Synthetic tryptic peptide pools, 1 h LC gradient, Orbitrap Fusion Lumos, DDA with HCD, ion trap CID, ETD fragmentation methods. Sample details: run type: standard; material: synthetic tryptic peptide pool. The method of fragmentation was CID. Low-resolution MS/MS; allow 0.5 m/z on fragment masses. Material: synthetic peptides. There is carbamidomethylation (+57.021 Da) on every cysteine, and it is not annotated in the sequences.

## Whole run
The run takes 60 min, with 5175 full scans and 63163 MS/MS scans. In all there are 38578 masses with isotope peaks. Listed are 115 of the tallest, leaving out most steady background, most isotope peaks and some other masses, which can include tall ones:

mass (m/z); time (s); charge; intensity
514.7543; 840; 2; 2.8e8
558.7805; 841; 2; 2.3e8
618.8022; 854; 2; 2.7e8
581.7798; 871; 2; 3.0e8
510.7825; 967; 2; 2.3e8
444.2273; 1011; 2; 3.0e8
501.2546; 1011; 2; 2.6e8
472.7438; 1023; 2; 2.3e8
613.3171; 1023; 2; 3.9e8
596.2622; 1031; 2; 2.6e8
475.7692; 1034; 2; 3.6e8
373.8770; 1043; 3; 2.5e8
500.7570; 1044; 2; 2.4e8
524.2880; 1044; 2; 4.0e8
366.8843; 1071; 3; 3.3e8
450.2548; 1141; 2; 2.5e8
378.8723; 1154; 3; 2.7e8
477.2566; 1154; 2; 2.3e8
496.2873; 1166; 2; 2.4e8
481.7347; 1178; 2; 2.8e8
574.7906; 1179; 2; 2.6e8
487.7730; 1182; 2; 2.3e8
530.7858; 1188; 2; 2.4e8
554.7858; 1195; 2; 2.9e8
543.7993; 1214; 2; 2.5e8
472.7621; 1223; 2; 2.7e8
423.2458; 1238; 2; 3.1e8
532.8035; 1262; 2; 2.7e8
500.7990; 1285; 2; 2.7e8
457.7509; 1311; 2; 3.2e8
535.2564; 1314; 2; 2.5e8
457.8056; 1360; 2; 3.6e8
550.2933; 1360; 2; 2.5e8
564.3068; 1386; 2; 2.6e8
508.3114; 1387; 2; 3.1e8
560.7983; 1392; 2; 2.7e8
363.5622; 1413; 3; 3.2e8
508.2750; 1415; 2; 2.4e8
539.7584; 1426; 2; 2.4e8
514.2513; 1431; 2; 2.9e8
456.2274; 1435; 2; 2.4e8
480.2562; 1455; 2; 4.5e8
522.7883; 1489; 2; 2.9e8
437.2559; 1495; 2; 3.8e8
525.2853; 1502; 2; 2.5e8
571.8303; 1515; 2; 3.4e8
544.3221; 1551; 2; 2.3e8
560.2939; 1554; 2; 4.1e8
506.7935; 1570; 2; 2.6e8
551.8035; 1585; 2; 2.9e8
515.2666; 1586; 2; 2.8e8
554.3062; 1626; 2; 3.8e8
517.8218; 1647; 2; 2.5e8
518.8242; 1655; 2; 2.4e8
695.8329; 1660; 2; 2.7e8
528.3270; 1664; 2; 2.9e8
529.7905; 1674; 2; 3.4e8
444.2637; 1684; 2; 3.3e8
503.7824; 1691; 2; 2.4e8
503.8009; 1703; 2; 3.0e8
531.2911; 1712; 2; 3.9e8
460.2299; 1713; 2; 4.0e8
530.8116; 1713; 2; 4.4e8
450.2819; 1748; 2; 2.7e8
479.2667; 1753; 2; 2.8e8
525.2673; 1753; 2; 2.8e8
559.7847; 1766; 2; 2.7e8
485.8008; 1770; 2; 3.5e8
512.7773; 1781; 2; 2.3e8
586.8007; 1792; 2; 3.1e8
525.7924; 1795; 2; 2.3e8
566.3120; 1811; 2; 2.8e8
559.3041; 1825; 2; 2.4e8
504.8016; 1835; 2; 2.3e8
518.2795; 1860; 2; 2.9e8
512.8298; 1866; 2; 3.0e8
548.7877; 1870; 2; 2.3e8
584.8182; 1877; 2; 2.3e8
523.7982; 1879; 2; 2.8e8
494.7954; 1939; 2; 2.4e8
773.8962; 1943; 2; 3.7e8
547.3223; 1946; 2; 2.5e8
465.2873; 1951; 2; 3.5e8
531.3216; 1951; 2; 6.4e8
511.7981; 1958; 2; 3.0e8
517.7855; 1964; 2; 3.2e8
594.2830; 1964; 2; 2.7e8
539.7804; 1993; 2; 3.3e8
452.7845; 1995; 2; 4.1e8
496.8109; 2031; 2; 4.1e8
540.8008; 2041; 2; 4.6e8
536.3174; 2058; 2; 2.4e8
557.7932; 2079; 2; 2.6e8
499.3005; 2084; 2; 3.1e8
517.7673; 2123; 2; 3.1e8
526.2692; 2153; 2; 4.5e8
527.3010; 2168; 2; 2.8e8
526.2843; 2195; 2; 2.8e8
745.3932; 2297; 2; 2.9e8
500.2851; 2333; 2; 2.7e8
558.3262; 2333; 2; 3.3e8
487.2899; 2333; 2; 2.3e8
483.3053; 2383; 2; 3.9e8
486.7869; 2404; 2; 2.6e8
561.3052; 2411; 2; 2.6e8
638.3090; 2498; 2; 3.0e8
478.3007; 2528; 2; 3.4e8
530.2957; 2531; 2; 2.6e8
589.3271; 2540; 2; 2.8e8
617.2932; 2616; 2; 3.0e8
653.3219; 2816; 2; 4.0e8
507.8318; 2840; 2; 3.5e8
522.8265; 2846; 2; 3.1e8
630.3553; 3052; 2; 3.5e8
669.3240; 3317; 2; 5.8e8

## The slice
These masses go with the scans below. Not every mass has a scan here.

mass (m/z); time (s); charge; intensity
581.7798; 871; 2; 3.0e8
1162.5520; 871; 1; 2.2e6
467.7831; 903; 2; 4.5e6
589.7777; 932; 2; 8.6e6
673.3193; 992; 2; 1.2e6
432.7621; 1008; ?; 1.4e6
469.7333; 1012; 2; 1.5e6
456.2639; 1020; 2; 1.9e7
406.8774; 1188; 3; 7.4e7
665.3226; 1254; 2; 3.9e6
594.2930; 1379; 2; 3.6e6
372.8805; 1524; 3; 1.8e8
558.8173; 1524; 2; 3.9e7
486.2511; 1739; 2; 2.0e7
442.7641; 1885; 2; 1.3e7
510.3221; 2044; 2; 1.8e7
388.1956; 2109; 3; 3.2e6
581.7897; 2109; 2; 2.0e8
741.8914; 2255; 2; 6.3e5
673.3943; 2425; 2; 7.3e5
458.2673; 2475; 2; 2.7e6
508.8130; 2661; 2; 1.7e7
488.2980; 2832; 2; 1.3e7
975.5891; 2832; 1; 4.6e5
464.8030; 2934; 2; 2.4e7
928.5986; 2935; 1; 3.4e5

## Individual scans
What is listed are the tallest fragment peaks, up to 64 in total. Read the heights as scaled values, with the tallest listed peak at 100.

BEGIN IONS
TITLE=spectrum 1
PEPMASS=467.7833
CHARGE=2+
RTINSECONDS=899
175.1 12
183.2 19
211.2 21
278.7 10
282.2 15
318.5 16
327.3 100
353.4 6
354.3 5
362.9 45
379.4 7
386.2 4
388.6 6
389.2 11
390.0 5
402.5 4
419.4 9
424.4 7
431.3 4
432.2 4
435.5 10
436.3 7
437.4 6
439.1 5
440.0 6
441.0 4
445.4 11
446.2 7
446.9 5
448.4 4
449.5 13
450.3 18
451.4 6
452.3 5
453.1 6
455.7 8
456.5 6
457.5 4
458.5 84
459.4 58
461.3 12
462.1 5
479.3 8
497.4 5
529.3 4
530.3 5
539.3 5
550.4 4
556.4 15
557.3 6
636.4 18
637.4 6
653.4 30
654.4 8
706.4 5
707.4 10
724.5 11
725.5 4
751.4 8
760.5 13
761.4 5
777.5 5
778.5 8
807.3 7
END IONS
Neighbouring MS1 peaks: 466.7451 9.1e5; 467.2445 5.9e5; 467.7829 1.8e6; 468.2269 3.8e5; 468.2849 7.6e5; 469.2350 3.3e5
Best match: PLAPPGARR
Probability correct: 99%
Peaks accounted for:
- 175.1: y1
- 556.4: y5
- 278.7: y5^2+
- 653.4: y6
- 327.3: y6^2+
- 724.5: y7
- 362.9: y7^2+
- 419.4: y8^2+
- 211.2: b2
- 282.2: b3
- 379.4: b4
- 760.5: b8
- 539.3: y5-17
- 636.4: y6-17
- 707.4: y7-17
- 183.2: a2
- 458.5: precursor-18^2+
- 557.3: y5 M+1
- 637.4: y6-17 M+1
- 654.4: y6 M+1
- 725.5: y7 M+1
- 761.4: b8 M+1

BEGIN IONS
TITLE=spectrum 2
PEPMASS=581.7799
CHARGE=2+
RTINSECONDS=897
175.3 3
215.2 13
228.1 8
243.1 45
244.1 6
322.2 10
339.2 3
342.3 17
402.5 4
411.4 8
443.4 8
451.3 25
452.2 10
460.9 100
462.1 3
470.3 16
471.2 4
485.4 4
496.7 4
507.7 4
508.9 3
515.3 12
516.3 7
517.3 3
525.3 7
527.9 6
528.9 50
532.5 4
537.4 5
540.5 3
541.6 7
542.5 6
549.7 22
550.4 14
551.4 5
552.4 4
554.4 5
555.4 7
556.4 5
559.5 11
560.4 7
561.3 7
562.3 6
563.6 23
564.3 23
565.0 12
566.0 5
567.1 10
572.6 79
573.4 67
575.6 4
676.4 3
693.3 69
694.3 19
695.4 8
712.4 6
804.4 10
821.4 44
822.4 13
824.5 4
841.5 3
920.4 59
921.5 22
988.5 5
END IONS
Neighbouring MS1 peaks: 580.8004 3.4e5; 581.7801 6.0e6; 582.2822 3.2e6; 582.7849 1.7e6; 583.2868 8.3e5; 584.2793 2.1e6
Best match: IEVQNQEM[Oxidation]R
Probability correct: 99%
Peaks accounted for:
- 175.3: y1
- 322.2: y2
- 451.3: y3
- 693.3: y5
- 821.4: y6
- 411.4: y6^2+
- 920.4: y7
- 460.9: y7^2+
- 525.3: y8^2+
- 243.1: b2
- 342.3: b3
- 470.3: b4
- 712.4: b6
- 841.5: b7
- 988.5: b8
- 561.3: y4-18
- 676.4: y5-17
- 804.4: y6-17
- 824.5: b7-17
- 215.2: a2
- 572.6: precursor-18^2+
- 452.2: y3 M+1
- 471.2: b4 M+1
- 822.4: y6 M+1
- 921.5: y7 M+1

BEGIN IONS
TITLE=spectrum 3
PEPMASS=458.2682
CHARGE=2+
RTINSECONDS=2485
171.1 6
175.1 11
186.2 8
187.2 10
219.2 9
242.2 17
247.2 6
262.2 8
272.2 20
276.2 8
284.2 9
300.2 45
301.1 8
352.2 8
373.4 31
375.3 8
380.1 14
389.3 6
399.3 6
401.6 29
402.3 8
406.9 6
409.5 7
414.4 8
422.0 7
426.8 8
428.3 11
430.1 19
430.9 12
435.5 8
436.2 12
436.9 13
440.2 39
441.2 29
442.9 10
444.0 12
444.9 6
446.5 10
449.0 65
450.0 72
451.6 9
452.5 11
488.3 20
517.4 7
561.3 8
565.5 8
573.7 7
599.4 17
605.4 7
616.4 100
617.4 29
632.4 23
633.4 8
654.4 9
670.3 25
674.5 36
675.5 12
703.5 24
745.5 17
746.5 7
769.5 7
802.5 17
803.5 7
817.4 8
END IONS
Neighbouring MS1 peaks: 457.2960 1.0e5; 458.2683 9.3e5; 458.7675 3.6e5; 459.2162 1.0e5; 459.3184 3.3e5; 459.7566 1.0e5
Best match: none found

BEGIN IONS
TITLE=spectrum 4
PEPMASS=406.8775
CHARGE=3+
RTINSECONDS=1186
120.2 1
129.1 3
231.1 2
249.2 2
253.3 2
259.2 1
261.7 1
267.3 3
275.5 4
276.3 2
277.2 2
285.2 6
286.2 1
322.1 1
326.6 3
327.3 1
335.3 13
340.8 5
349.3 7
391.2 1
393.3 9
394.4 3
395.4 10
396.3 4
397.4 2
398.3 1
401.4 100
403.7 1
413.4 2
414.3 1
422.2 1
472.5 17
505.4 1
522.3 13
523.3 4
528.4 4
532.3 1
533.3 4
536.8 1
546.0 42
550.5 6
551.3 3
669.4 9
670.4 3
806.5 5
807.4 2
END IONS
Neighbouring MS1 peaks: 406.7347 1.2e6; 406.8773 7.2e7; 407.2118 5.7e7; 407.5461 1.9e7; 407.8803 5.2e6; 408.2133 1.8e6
Best match: KFHHFEAFR
Probability correct: 99%
Peaks accounted for:
- 393.3: y3
- 522.3: y4
- 669.4: y5
- 335.3: y5^2+
- 806.5: y6
- 472.5: y7^2+
- 546.0: y8^2+
- 413.4: b3
- 550.5: b4
- 349.3: b5^2+
- 533.3: b4-17
- 401.4: precursor-18^3+
- 394.4: y3 M+1
- 523.3: y4 M+1
- 670.4: y5 M+1
- 807.4: y6 M+1

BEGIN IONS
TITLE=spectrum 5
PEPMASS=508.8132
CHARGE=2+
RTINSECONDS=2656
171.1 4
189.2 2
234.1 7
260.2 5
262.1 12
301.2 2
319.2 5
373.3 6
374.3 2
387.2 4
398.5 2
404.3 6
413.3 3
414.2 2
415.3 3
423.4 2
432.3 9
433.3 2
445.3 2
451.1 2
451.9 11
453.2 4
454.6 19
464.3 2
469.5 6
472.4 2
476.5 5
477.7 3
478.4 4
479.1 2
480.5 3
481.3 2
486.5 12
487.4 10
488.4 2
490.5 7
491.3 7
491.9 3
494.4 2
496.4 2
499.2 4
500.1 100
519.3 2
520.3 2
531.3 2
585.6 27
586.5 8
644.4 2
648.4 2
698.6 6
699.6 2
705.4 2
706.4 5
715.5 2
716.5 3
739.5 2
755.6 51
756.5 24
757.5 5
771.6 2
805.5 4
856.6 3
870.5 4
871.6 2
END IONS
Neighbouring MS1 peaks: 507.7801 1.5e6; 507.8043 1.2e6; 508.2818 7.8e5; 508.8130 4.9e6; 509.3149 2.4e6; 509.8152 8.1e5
Best match: CTGIVLLIK
Probability correct: 99%
Peaks accounted for:
- 260.2: y2
- 373.3: y3
- 486.5: y4
- 585.6: y5
- 698.6: y6
- 755.6: y7
- 856.6: y8
- 262.1: b2
- 319.2: b3
- 432.3: b4
- 531.3: b5
- 644.4: b6
- 757.5: b7
- 870.5: b8
- 301.2: b3-18
- 739.5: b7-18
- 234.1: a2
- 404.3: a4
- 500.1: precursor-18^2+
- 374.3: y3 M+1
- 433.3: b4 M+1
- 586.5: y5 M+1
- 699.6: y6 M+1
- 756.5: y7 M+1
- 871.6: b8 M+1

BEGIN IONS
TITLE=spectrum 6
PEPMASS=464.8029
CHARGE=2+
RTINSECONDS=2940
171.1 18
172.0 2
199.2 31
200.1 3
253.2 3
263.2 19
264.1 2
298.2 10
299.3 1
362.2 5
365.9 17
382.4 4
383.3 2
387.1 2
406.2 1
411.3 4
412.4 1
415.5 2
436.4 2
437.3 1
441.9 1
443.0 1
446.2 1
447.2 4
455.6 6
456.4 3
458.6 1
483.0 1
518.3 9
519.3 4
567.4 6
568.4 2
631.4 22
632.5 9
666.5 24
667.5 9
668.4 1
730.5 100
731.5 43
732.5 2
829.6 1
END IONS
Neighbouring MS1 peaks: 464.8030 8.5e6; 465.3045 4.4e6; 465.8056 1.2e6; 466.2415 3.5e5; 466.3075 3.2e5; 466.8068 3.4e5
Best match: VVVLRVPF
Probability correct: 99%
Peaks accounted for:
- 263.2: y2
- 362.2: y3
- 518.3: y4
- 631.4: y5
- 730.5: y6
- 365.9: y6^2+
- 199.2: b2
- 298.2: b3
- 411.3: b4
- 567.4: b5
- 666.5: b6
- 382.4: b7^2+
- 171.1: a2
- 412.4: b4 M+1
- 519.3: y4 M+1
- 568.4: b5 M+1
- 632.5: y5 M+1
- 667.5: b6 M+1
- 731.5: y6 M+1

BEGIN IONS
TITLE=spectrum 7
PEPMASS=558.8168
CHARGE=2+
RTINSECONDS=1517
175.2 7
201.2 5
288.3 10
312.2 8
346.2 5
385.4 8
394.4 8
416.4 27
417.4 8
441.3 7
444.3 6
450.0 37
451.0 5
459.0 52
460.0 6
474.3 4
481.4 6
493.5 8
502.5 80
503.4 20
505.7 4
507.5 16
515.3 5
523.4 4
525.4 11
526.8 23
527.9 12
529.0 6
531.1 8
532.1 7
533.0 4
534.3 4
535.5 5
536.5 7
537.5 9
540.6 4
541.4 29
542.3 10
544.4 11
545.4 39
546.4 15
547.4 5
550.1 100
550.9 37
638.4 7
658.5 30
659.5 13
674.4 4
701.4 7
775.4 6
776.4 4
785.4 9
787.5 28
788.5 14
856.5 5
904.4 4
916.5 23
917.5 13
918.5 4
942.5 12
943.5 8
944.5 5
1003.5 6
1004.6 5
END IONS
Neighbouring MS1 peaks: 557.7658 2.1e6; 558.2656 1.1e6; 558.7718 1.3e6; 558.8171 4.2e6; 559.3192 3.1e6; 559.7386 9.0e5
Best match: LSEEIEKLR
Probability correct: 99%
Peaks accounted for:
- 175.2: y1
- 288.3: y2
- 416.4: y3
- 545.4: y4
- 658.5: y5
- 787.5: y6
- 394.4: y6^2+
- 916.5: y7
- 459.0: y7^2+
- 1003.5: y8
- 502.5: y8^2+
- 201.2: b2
- 701.4: b6
- 942.5: b8
- 450.0: y7-18^2+
- 312.2: b3-18
- 441.3: b4-18
- 550.1: precursor-18^2+
- 417.4: y3 M+1
- 546.4: y4 M+1
- 659.5: y5 M+1
- 788.5: y6 M+1
- 917.5: y7 M+1
- 943.5: b8 M+1
- 1004.6: y8 M+1

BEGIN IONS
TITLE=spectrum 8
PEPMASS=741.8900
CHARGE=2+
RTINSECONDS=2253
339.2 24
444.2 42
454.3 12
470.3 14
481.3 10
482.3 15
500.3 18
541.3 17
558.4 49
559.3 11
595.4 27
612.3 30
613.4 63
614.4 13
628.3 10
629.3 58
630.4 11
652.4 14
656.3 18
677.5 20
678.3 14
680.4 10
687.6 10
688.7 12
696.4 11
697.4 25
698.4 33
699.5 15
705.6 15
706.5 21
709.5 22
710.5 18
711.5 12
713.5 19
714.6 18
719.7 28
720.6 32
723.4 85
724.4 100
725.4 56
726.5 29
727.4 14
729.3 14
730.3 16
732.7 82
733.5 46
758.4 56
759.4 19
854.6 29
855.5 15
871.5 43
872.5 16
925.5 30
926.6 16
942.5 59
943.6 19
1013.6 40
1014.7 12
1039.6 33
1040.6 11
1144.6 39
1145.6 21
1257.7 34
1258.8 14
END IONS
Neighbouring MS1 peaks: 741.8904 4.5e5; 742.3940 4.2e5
Best match: PQIMAALEANPTAR
Probability correct: 99%
Peaks accounted for:
- 444.2: y4
- 558.4: y5
- 629.3: y6
- 758.4: y7
- 871.5: y8
- 942.5: y9
- 1013.6: y10
- 1144.6: y11
- 1257.7: y12
- 339.2: b3
- 470.3: b4
- 541.3: b5
- 612.3: b6
- 854.6: b8
- 925.5: b9
- 1039.6: b10
- 595.4: b6-17
- 697.4: a7
- 732.7: precursor-18^2+
- 559.3: y5 M+1
- 630.4: y6 M+1
- 759.4: y7 M+1
- 855.5: b8 M+1
- 872.5: y8 M+1
- 926.6: b9 M+1
- 943.6: y9 M+1
- 1014.7: y10 M+1
- 1040.6: b10 M+1
- 1145.6: y11 M+1
- 1258.8: y12 M+1

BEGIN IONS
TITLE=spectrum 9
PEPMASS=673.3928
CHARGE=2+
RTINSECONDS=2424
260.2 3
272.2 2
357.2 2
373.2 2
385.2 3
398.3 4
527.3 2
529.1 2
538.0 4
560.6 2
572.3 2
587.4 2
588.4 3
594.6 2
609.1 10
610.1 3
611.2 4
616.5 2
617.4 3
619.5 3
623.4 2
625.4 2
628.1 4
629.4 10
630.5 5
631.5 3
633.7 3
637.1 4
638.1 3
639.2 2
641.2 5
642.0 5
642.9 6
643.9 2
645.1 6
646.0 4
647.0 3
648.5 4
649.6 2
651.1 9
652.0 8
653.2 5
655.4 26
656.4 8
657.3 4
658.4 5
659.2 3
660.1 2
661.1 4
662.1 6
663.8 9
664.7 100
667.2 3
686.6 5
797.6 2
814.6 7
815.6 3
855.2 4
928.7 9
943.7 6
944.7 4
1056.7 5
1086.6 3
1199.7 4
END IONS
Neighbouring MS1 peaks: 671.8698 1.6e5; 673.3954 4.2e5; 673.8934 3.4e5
Best match: ECIEKSLLLLK
Probability correct: 99%
Peaks accounted for:
- 260.2: y2
- 373.2: y3
- 686.6: y6
- 814.6: y7
- 943.7: y8
- 1056.7: y9
- 609.1: y10^2+
- 1086.6: b9
- 797.6: y7-17
- 272.2: b2-18
- 385.2: b3-18
- 664.7: precursor-18^2+
- 815.6: y7 M+1
- 944.7: y8 M+1

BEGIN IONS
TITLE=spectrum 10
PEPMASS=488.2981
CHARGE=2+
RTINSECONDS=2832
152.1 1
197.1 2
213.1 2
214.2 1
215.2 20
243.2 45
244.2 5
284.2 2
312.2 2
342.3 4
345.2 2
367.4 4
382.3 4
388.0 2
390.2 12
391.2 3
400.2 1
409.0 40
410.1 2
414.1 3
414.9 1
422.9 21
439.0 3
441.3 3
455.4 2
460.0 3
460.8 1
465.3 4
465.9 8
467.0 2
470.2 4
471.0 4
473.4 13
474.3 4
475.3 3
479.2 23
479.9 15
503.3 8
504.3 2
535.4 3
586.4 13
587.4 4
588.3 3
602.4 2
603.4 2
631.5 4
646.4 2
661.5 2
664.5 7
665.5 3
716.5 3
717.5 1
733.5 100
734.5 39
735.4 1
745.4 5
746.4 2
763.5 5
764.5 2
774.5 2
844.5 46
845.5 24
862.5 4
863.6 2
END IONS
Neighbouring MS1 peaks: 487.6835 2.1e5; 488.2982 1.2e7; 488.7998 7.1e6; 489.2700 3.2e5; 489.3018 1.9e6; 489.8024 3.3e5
Best match: LEFLKNVL
Probability correct: 99%
Peaks accounted for:
- 345.2: y3
- 473.4: y4
- 586.4: y5
- 733.5: y6
- 862.5: y7
- 243.2: b2
- 390.2: b3
- 503.3: b4
- 631.5: b5
- 745.4: b6
- 844.5: b7
- 213.1: y2-18
- 455.4: y4-18
- 716.5: y6-17
- 215.2: a2
- 422.9: b7^2+ or y7-18^2+
- 479.2: precursor-18^2+
- 391.2: b3 M+1
- 474.3: y4 M+1
- 504.3: b4 M+1
- 587.4: y5 M+1
- 734.5: y6 M+1
- 746.4: b6 M+1
- 863.6: y7 M+1

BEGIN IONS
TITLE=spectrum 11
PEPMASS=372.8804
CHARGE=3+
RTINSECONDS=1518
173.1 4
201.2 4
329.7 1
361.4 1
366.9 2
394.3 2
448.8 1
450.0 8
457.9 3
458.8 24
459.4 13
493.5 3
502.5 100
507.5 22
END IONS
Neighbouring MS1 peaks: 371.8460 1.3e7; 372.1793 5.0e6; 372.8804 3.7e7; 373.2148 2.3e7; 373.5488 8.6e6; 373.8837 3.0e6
Same neutral mass as scan 7, at another charge and at about the same time. The peaks in common include that scan's b2, y7^2+ and y8^2+.
Best match: LSEEIEKLR
Probability correct: 99%
Peaks accounted for:
- 458.8: y7^2+
- 502.5: y8^2+
- 201.2: b2
- 173.1: a2
- 450.0: y7-17^2+ or y7-18^2+

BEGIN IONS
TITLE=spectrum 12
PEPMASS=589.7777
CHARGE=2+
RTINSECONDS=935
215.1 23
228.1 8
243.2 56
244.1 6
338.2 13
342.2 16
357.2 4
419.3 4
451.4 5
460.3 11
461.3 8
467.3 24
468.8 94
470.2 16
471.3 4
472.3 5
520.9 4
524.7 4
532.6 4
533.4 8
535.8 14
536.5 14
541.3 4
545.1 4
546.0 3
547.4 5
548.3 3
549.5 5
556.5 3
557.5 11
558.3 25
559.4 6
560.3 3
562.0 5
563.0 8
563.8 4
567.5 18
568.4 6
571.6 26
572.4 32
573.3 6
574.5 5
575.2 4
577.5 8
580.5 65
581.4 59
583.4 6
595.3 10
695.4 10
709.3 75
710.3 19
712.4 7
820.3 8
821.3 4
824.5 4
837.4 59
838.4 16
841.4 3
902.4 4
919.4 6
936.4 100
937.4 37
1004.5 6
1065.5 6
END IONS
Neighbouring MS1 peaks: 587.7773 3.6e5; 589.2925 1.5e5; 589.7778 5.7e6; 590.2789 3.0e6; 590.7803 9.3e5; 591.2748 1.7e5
Against scan 2, the neutral mass is about 16.00 Da heavier. The peaks in common include that scan's b2, b3, b4, b6 and b7. Shifted by that mass: that scan's b8 to 1004.5, y2 to 338.2, y3 to 467.3, y5 to 709.3, y6 to 837.4.
Best match: IEVQNQEM[Dioxidation]R
Probability correct: 90%
Peaks accounted for:
- 338.2: y2
- 467.3: y3
- 595.3: y4
- 709.3: y5
- 837.4: y6
- 419.3: y6^2+
- 936.4: y7
- 468.8: y7^2+
- 1065.5: y8
- 533.4: y8^2+
- 243.2: b2
- 342.2: b3
- 470.2: b4
- 712.4: b6
- 841.4: b7
- 1004.5: b8
- 820.3: y6-17
- 919.4: y7-17
- 695.4: b6-17
- 824.5: b7-17
- 215.1: a2
- 580.5: precursor-18^2+
- 471.3: b4 M+1
- 710.3: y5 M+1
- 821.3: y6-17 M+1
- 838.4: y6 M+1
- 937.4: y7 M+1

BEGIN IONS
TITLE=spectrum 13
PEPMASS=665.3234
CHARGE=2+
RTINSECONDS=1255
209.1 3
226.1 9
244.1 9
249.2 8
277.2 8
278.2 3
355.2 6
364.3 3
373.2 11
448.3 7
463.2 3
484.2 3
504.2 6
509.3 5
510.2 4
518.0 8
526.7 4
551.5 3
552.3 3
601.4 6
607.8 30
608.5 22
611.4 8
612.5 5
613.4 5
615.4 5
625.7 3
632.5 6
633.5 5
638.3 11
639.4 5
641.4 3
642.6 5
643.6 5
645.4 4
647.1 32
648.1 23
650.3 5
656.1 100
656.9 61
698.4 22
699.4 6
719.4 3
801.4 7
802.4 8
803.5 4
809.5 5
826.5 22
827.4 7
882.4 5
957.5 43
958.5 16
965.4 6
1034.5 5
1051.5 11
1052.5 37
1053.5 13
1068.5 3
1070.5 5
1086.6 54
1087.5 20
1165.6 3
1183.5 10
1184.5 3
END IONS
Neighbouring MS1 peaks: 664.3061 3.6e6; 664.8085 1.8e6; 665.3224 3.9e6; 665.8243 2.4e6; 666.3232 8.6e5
Best match: DKEMQSYSTLK
Probability correct: 99%
Peaks accounted for:
- 448.3: y4
- 611.4: y5
- 698.4: y6
- 826.5: y7
- 957.5: y8
- 1086.6: y9
- 607.8: y10^2+
- 244.1: b2
- 373.2: b3
- 504.2: b4
- 719.4: b6
- 882.4: b7
- 1070.5: b9
- 1183.5: b10
- 809.5: y7-17
- 1068.5: y9-18
- 226.1: b2-18
- 355.2: b3-18
- 1052.5: b9-18
- 1165.6: b10-18
- 656.1: precursor-18^2+
- 699.4: y6 M+1
- 827.4: y7 M+1
- 958.5: y8 M+1
- 1087.5: y9 M+1
- 1184.5: b10 M+1

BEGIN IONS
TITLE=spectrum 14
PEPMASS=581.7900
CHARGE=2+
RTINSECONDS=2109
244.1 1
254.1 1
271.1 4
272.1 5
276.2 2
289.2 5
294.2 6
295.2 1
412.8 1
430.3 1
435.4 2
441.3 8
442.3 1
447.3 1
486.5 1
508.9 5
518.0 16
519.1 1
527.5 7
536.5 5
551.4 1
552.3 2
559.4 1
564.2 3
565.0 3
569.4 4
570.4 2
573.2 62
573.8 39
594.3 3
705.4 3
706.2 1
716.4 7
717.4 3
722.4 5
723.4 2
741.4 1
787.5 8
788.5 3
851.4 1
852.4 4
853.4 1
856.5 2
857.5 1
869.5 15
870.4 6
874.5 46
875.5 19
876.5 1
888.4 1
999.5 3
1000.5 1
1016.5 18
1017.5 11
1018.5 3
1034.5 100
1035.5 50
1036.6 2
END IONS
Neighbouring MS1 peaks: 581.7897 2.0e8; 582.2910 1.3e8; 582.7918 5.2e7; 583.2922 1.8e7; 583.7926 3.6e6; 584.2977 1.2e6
Best match: KCSAFQFFK
Probability correct: 99%
Peaks accounted for:
- 294.2: y2
- 441.3: y3
- 569.4: y4
- 716.4: y5
- 787.5: y6
- 874.5: y7
- 1034.5: y8
- 518.0: y8^2+
- 289.2: b2
- 594.3: b5
- 722.4: b6
- 869.5: b7
- 1016.5: b8
- 276.2: y2-18
- 271.1: b2-18
- 272.1: b2-17
- 705.4: b6-17
- 852.4: b7-17
- 999.5: b8-17
- 573.2: precursor-18^2+
- 442.3: y3 M+1
- 570.4: y4 M+1
- 706.2: b6-17 M+1
- 717.4: y5 M+1
- 723.4: b6 M+1
- 788.5: y6 M+1
- 853.4: b7-17 M+1
- 870.4: b7 M+1
- 875.5: y7 M+1
- 1000.5: b8-17 M+1
- 1035.5: y8 M+1

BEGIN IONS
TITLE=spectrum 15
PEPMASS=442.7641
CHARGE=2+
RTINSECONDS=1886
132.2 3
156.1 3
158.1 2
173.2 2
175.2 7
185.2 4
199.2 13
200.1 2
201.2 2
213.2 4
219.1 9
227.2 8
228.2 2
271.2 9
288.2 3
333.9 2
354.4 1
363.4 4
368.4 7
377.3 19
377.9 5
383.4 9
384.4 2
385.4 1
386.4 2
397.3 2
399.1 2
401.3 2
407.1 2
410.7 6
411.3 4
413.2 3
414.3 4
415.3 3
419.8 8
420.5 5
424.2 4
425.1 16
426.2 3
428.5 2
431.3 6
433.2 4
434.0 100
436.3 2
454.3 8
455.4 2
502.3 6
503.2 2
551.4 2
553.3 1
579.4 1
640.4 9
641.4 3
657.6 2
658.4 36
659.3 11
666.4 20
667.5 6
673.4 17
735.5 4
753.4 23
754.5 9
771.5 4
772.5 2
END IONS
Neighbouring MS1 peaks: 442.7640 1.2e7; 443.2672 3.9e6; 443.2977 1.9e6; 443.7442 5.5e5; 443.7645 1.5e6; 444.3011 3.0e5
Best match: LIRAPDSL
Probability correct: 99%
Peaks accounted for:
- 132.2: y1
- 219.1: y2
- 431.3: y4
- 502.3: y5
- 658.4: y6
- 771.5: y7
- 227.2: b2
- 383.4: b3
- 454.3: b4
- 551.4: b5
- 666.4: b6
- 753.4: b7
- 413.2: y4-18
- 640.4: y6-18
- 735.5: b7-18
- 199.2: a2
- 377.3: b7^2+ or y7-18^2+
- 434.0: precursor-18^2+
- 384.4: b3 M+1
- 455.4: b4 M+1
- 503.2: y5 M+1
- 659.3: y6 M+1
- 667.5: b6 M+1
- 772.5: y7 M+1

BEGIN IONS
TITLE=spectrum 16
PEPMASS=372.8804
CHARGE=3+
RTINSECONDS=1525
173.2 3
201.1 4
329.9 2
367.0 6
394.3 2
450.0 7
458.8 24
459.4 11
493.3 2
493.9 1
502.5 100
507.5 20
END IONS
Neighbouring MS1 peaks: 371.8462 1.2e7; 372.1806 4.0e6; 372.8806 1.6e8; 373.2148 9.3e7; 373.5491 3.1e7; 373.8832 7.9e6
The same precursor as scan 11 and at about the same time. Recurring here: scan 11's b2, y7^2+ and y8^2+.
Best match: LSEEIEKLR
Probability correct: 99%
Peaks accounted for:
- 458.8: y7^2+
- 502.5: y8^2+
- 201.1: b2
- 173.2: a2
- 367.0: precursor-18^3+

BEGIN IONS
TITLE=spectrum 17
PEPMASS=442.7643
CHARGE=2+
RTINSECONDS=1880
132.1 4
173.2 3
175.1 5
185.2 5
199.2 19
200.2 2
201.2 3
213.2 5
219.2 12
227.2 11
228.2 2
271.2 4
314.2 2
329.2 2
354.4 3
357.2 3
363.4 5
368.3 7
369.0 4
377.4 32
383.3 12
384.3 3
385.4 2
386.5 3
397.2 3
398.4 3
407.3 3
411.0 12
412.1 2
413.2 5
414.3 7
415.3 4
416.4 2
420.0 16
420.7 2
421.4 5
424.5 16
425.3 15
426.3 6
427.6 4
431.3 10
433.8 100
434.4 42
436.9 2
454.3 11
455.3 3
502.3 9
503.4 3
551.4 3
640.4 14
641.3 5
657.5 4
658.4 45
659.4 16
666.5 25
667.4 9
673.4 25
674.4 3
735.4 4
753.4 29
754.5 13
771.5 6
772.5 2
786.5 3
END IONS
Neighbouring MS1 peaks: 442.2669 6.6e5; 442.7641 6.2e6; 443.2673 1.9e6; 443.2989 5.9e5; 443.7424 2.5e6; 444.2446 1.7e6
Same precursor as scan 15 and at about the same time. Recurring here: that scan's b6, b7, y1, y2, y4, y5, y6 and y7.
Best match: LIRAPDSL
Probability correct: 99%
Peaks accounted for:
- 132.1: y1
- 219.2: y2
- 431.3: y4
- 502.3: y5
- 658.4: y6
- 771.5: y7
- 227.2: b2
- 383.3: b3
- 454.3: b4
- 551.4: b5
- 666.5: b6
- 753.4: b7
- 201.2: y2-18
- 413.2: y4-18
- 640.4: y6-18
- 735.4: b7-18
- 199.2: a2
- 377.4: b7^2+ or y7-18^2+
- 433.8: precursor-18^2+
- 384.3: b3 M+1
- 455.3: b4 M+1
- 503.4: y5 M+1
- 659.4: y6 M+1
- 667.4: b6 M+1
- 772.5: y7 M+1

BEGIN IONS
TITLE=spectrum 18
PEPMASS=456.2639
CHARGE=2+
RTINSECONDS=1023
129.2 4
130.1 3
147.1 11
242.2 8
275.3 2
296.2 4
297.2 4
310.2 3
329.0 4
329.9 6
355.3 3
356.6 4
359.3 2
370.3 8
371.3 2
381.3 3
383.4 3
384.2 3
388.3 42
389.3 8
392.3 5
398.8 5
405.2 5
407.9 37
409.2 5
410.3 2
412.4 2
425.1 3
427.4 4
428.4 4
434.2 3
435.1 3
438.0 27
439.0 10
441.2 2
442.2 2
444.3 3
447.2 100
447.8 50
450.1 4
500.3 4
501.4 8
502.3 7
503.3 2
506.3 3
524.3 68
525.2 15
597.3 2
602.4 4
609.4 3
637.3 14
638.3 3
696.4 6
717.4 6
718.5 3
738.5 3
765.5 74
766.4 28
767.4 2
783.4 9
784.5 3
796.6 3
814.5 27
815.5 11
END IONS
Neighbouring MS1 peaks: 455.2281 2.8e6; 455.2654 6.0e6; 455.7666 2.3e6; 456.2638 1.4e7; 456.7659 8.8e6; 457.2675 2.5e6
Best match: PPDVDLKK
Probability correct: 99%
Peaks accounted for:
- 147.1: y1
- 275.3: y2
- 388.3: y3
- 602.4: y5
- 717.4: y6
- 814.5: y7
- 407.9: y7^2+
- 310.2: b3
- 409.2: b4
- 524.3: b5
- 637.3: b6
- 765.5: b7
- 129.2: y1-18
- 370.3: y3-18
- 796.6: y7-18
- 506.3: b5-18
- 447.2: precursor-18^2+
- 389.3: y3 M+1
- 525.2: b5 M+1
- 638.3: b6 M+1
- 718.5: y6 M+1
- 766.4: b7 M+1
- 815.5: y7 M+1

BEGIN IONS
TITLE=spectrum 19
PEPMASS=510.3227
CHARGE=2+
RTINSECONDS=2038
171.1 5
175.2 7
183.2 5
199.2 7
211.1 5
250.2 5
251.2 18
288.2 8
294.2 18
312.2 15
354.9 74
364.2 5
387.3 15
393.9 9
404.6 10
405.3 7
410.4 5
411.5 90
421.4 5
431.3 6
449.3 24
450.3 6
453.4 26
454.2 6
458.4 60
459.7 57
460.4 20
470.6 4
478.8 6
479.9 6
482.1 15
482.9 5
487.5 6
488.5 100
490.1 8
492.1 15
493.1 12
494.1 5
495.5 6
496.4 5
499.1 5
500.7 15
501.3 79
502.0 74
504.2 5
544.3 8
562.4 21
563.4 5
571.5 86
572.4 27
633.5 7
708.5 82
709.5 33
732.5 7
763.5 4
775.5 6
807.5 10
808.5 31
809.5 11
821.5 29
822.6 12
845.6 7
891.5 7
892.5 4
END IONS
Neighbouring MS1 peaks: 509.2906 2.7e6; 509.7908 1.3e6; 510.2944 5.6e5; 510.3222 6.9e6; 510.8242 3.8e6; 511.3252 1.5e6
Best match: TPLHLAVLR
Probability correct: 99%
Peaks accounted for:
- 175.2: y1
- 288.2: y2
- 387.3: y3
- 458.4: y4
- 571.5: y5
- 708.5: y6
- 354.9: y6^2+
- 821.5: y7
- 411.5: y7^2+
- 459.7: y8^2+
- 199.2: b2
- 312.2: b3
- 449.3: b4
- 562.4: b5
- 633.5: b6
- 732.5: b7
- 845.6: b8
- 294.2: b3-18
- 431.3: b4-18
- 544.3: b5-18
- 171.1: a2
- 501.3: precursor-18^2+
- 450.3: b4 M+1
- 563.4: b5 M+1
- 572.4: y5 M+1
- 709.5: y6 M+1
- 822.6: y7 M+1

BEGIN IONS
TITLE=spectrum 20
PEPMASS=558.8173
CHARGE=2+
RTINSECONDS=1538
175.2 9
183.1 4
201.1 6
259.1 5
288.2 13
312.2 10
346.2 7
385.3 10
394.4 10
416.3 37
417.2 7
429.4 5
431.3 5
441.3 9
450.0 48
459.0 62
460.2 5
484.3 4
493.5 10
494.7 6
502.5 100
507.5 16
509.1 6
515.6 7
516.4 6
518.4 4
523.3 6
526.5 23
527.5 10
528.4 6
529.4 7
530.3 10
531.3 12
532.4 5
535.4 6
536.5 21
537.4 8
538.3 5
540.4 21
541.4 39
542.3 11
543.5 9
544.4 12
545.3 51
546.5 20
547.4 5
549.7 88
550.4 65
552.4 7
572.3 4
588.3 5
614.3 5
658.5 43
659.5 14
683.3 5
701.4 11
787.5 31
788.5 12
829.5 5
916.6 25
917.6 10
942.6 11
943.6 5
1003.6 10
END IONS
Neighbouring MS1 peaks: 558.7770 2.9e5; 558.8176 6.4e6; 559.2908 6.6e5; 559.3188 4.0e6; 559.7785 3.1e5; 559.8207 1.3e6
Same neutral mass as scan 11, in a different charge state and at about the same time. The peaks in common include scan 11's b2, y7^2+ and y8^2+.
Best match: LSEEIEKLR
Probability correct: 99%
Peaks accounted for:
- 175.2: y1
- 288.2: y2
- 416.3: y3
- 545.3: y4
- 658.5: y5
- 787.5: y6
- 394.4: y6^2+
- 916.6: y7
- 459.0: y7^2+
- 1003.6: y8
- 502.5: y8^2+
- 201.1: b2
- 572.3: b5
- 701.4: b6
- 829.5: b7
- 942.6: b8
- 385.3: y6-18^2+
- 493.5: y8-18^2+
- 183.1: b2-18
- 312.2: b3-18
- 441.3: b4-18
- 683.3: b6-18
- 431.3: a4
- 544.4: a5
- 549.7: precursor-18^2+
- 417.2: y3 M+1
- 546.5: y4 M+1
- 659.5: y5 M+1
- 788.5: y6 M+1
- 917.6: y7 M+1
- 943.6: b8 M+1

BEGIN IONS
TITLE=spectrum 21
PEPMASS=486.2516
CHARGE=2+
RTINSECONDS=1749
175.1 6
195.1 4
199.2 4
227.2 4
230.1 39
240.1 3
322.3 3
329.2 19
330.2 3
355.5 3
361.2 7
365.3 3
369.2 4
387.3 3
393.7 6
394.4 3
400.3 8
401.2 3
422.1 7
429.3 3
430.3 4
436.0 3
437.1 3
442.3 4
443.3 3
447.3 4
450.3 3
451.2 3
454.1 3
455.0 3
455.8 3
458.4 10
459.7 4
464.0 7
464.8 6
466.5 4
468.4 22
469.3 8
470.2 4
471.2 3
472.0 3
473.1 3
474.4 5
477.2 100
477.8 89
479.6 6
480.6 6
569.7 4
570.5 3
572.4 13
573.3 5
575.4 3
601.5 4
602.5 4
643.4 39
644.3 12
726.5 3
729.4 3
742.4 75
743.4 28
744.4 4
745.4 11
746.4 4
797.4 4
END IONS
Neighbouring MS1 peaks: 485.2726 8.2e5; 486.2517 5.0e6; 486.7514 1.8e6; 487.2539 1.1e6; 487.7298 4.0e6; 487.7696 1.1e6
Best match: QTVASYFR
Probability correct: 80%
Other candidates: something else, probability 20%
Peaks accounted for:
- 175.1: y1
- 572.4: y4
- 643.4: y5
- 742.4: y6
- 230.1: b2
- 329.2: b3
- 400.3: b4
- 797.4: b7
- 468.4: y3-17
- 477.2: precursor-18^2+
- 573.3: y4 M+1
- 644.3: y5 M+1
- 743.4: y6 M+1

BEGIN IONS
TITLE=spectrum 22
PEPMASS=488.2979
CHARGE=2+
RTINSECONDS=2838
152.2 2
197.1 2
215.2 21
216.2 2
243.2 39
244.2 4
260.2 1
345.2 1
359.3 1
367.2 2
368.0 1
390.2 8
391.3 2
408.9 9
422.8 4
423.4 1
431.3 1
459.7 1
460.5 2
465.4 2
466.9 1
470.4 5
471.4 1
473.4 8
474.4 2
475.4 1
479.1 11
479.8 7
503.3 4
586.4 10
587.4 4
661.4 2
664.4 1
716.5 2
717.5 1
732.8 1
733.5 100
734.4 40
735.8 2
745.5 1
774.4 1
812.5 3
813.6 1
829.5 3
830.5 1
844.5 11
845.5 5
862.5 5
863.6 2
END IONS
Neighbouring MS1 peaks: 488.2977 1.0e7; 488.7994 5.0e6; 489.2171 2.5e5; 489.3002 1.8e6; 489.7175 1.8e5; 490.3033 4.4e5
Same precursor as scan 10 and at about the same time. Recurring here: that scan's b3, b4, b6, b7, y4, y5, y6 and y7.
Best match: LEFLKNVL
Probability correct: 99%
Peaks accounted for:
- 473.4: y4
- 586.4: y5
- 733.5: y6
- 367.2: y6^2+
- 862.5: y7
- 243.2: b2
- 390.2: b3
- 503.3: b4
- 745.5: b6
- 844.5: b7
- 716.5: y6-17
- 215.2: a2
- 479.1: precursor-18^2+
- 391.3: b3 M+1
- 474.4: y4 M+1
- 587.4: y5 M+1
- 734.4: y6 M+1
- 863.6: y7 M+1

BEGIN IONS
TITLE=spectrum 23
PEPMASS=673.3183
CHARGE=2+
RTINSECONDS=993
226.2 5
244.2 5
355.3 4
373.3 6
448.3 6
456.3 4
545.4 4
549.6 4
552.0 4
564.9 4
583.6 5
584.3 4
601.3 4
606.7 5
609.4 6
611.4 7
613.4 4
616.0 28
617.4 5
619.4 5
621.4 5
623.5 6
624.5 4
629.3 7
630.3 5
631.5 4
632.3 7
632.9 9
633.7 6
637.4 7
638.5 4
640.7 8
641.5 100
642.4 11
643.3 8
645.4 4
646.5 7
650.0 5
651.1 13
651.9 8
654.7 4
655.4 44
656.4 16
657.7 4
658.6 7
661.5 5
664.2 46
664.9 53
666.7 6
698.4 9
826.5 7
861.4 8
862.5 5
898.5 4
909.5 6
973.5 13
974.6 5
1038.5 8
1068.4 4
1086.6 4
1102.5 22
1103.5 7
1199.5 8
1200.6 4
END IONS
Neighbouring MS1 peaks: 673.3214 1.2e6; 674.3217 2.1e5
Relative to scan 13, the neutral mass is about 15.99 Da heavier. Shared peaks include that scan's b2, b3, y4, y5, y6 and y7. Shifted by that mass: that scan's b7 to 898.5, b9 to 1086.6, b10 to 1199.5, y8 to 973.5, y9 to 1102.5.
Best match: DKEM[Oxidation]QSYSTLK
Probability correct: 99%
Peaks accounted for:
- 448.3: y4
- 611.4: y5
- 698.4: y6
- 826.5: y7
- 973.5: y8
- 1102.5: y9
- 616.0: y10^2+
- 244.2: b2
- 373.3: b3
- 898.5: b7
- 1086.6: b9
- 1199.5: b10
- 226.2: b2-18
- 355.3: b3-18
- 1068.4: b9-18
- 664.2: precursor-18^2+
- 974.6: y8 M+1
- 1103.5: y9 M+1
- 1200.6: b10 M+1

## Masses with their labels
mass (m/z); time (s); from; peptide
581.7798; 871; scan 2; IEVQNQEM[Oxidation]R
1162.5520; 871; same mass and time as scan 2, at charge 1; IEVQNQEM[Oxidation]R
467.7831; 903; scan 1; PLAPPGARR
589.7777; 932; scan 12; IEVQNQEM[Dioxidation]R
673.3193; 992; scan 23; DKEM[Oxidation]QSYSTLK
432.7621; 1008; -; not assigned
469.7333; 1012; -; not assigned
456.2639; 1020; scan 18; PPDVDLKK
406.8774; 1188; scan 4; KFHHFEAFR
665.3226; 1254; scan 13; DKEMQSYSTLK
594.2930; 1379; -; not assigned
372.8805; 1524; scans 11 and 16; LSEEIEKLR
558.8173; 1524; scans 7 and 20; LSEEIEKLR
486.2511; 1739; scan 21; QTVASYFR (uncertain)
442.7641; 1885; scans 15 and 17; LIRAPDSL
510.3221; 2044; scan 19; TPLHLAVLR
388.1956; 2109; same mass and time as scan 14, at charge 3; KCSAFQFFK
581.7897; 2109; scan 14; KCSAFQFFK
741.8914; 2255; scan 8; PQIMAALEANPTAR
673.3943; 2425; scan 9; ECIEKSLLLLK
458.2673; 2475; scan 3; not assigned
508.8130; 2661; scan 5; CTGIVLLIK
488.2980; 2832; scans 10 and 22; LEFLKNVL
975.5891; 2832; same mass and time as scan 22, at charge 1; LEFLKNVL
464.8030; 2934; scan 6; VVVLRVPF
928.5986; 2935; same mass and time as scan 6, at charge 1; VVVLRVPF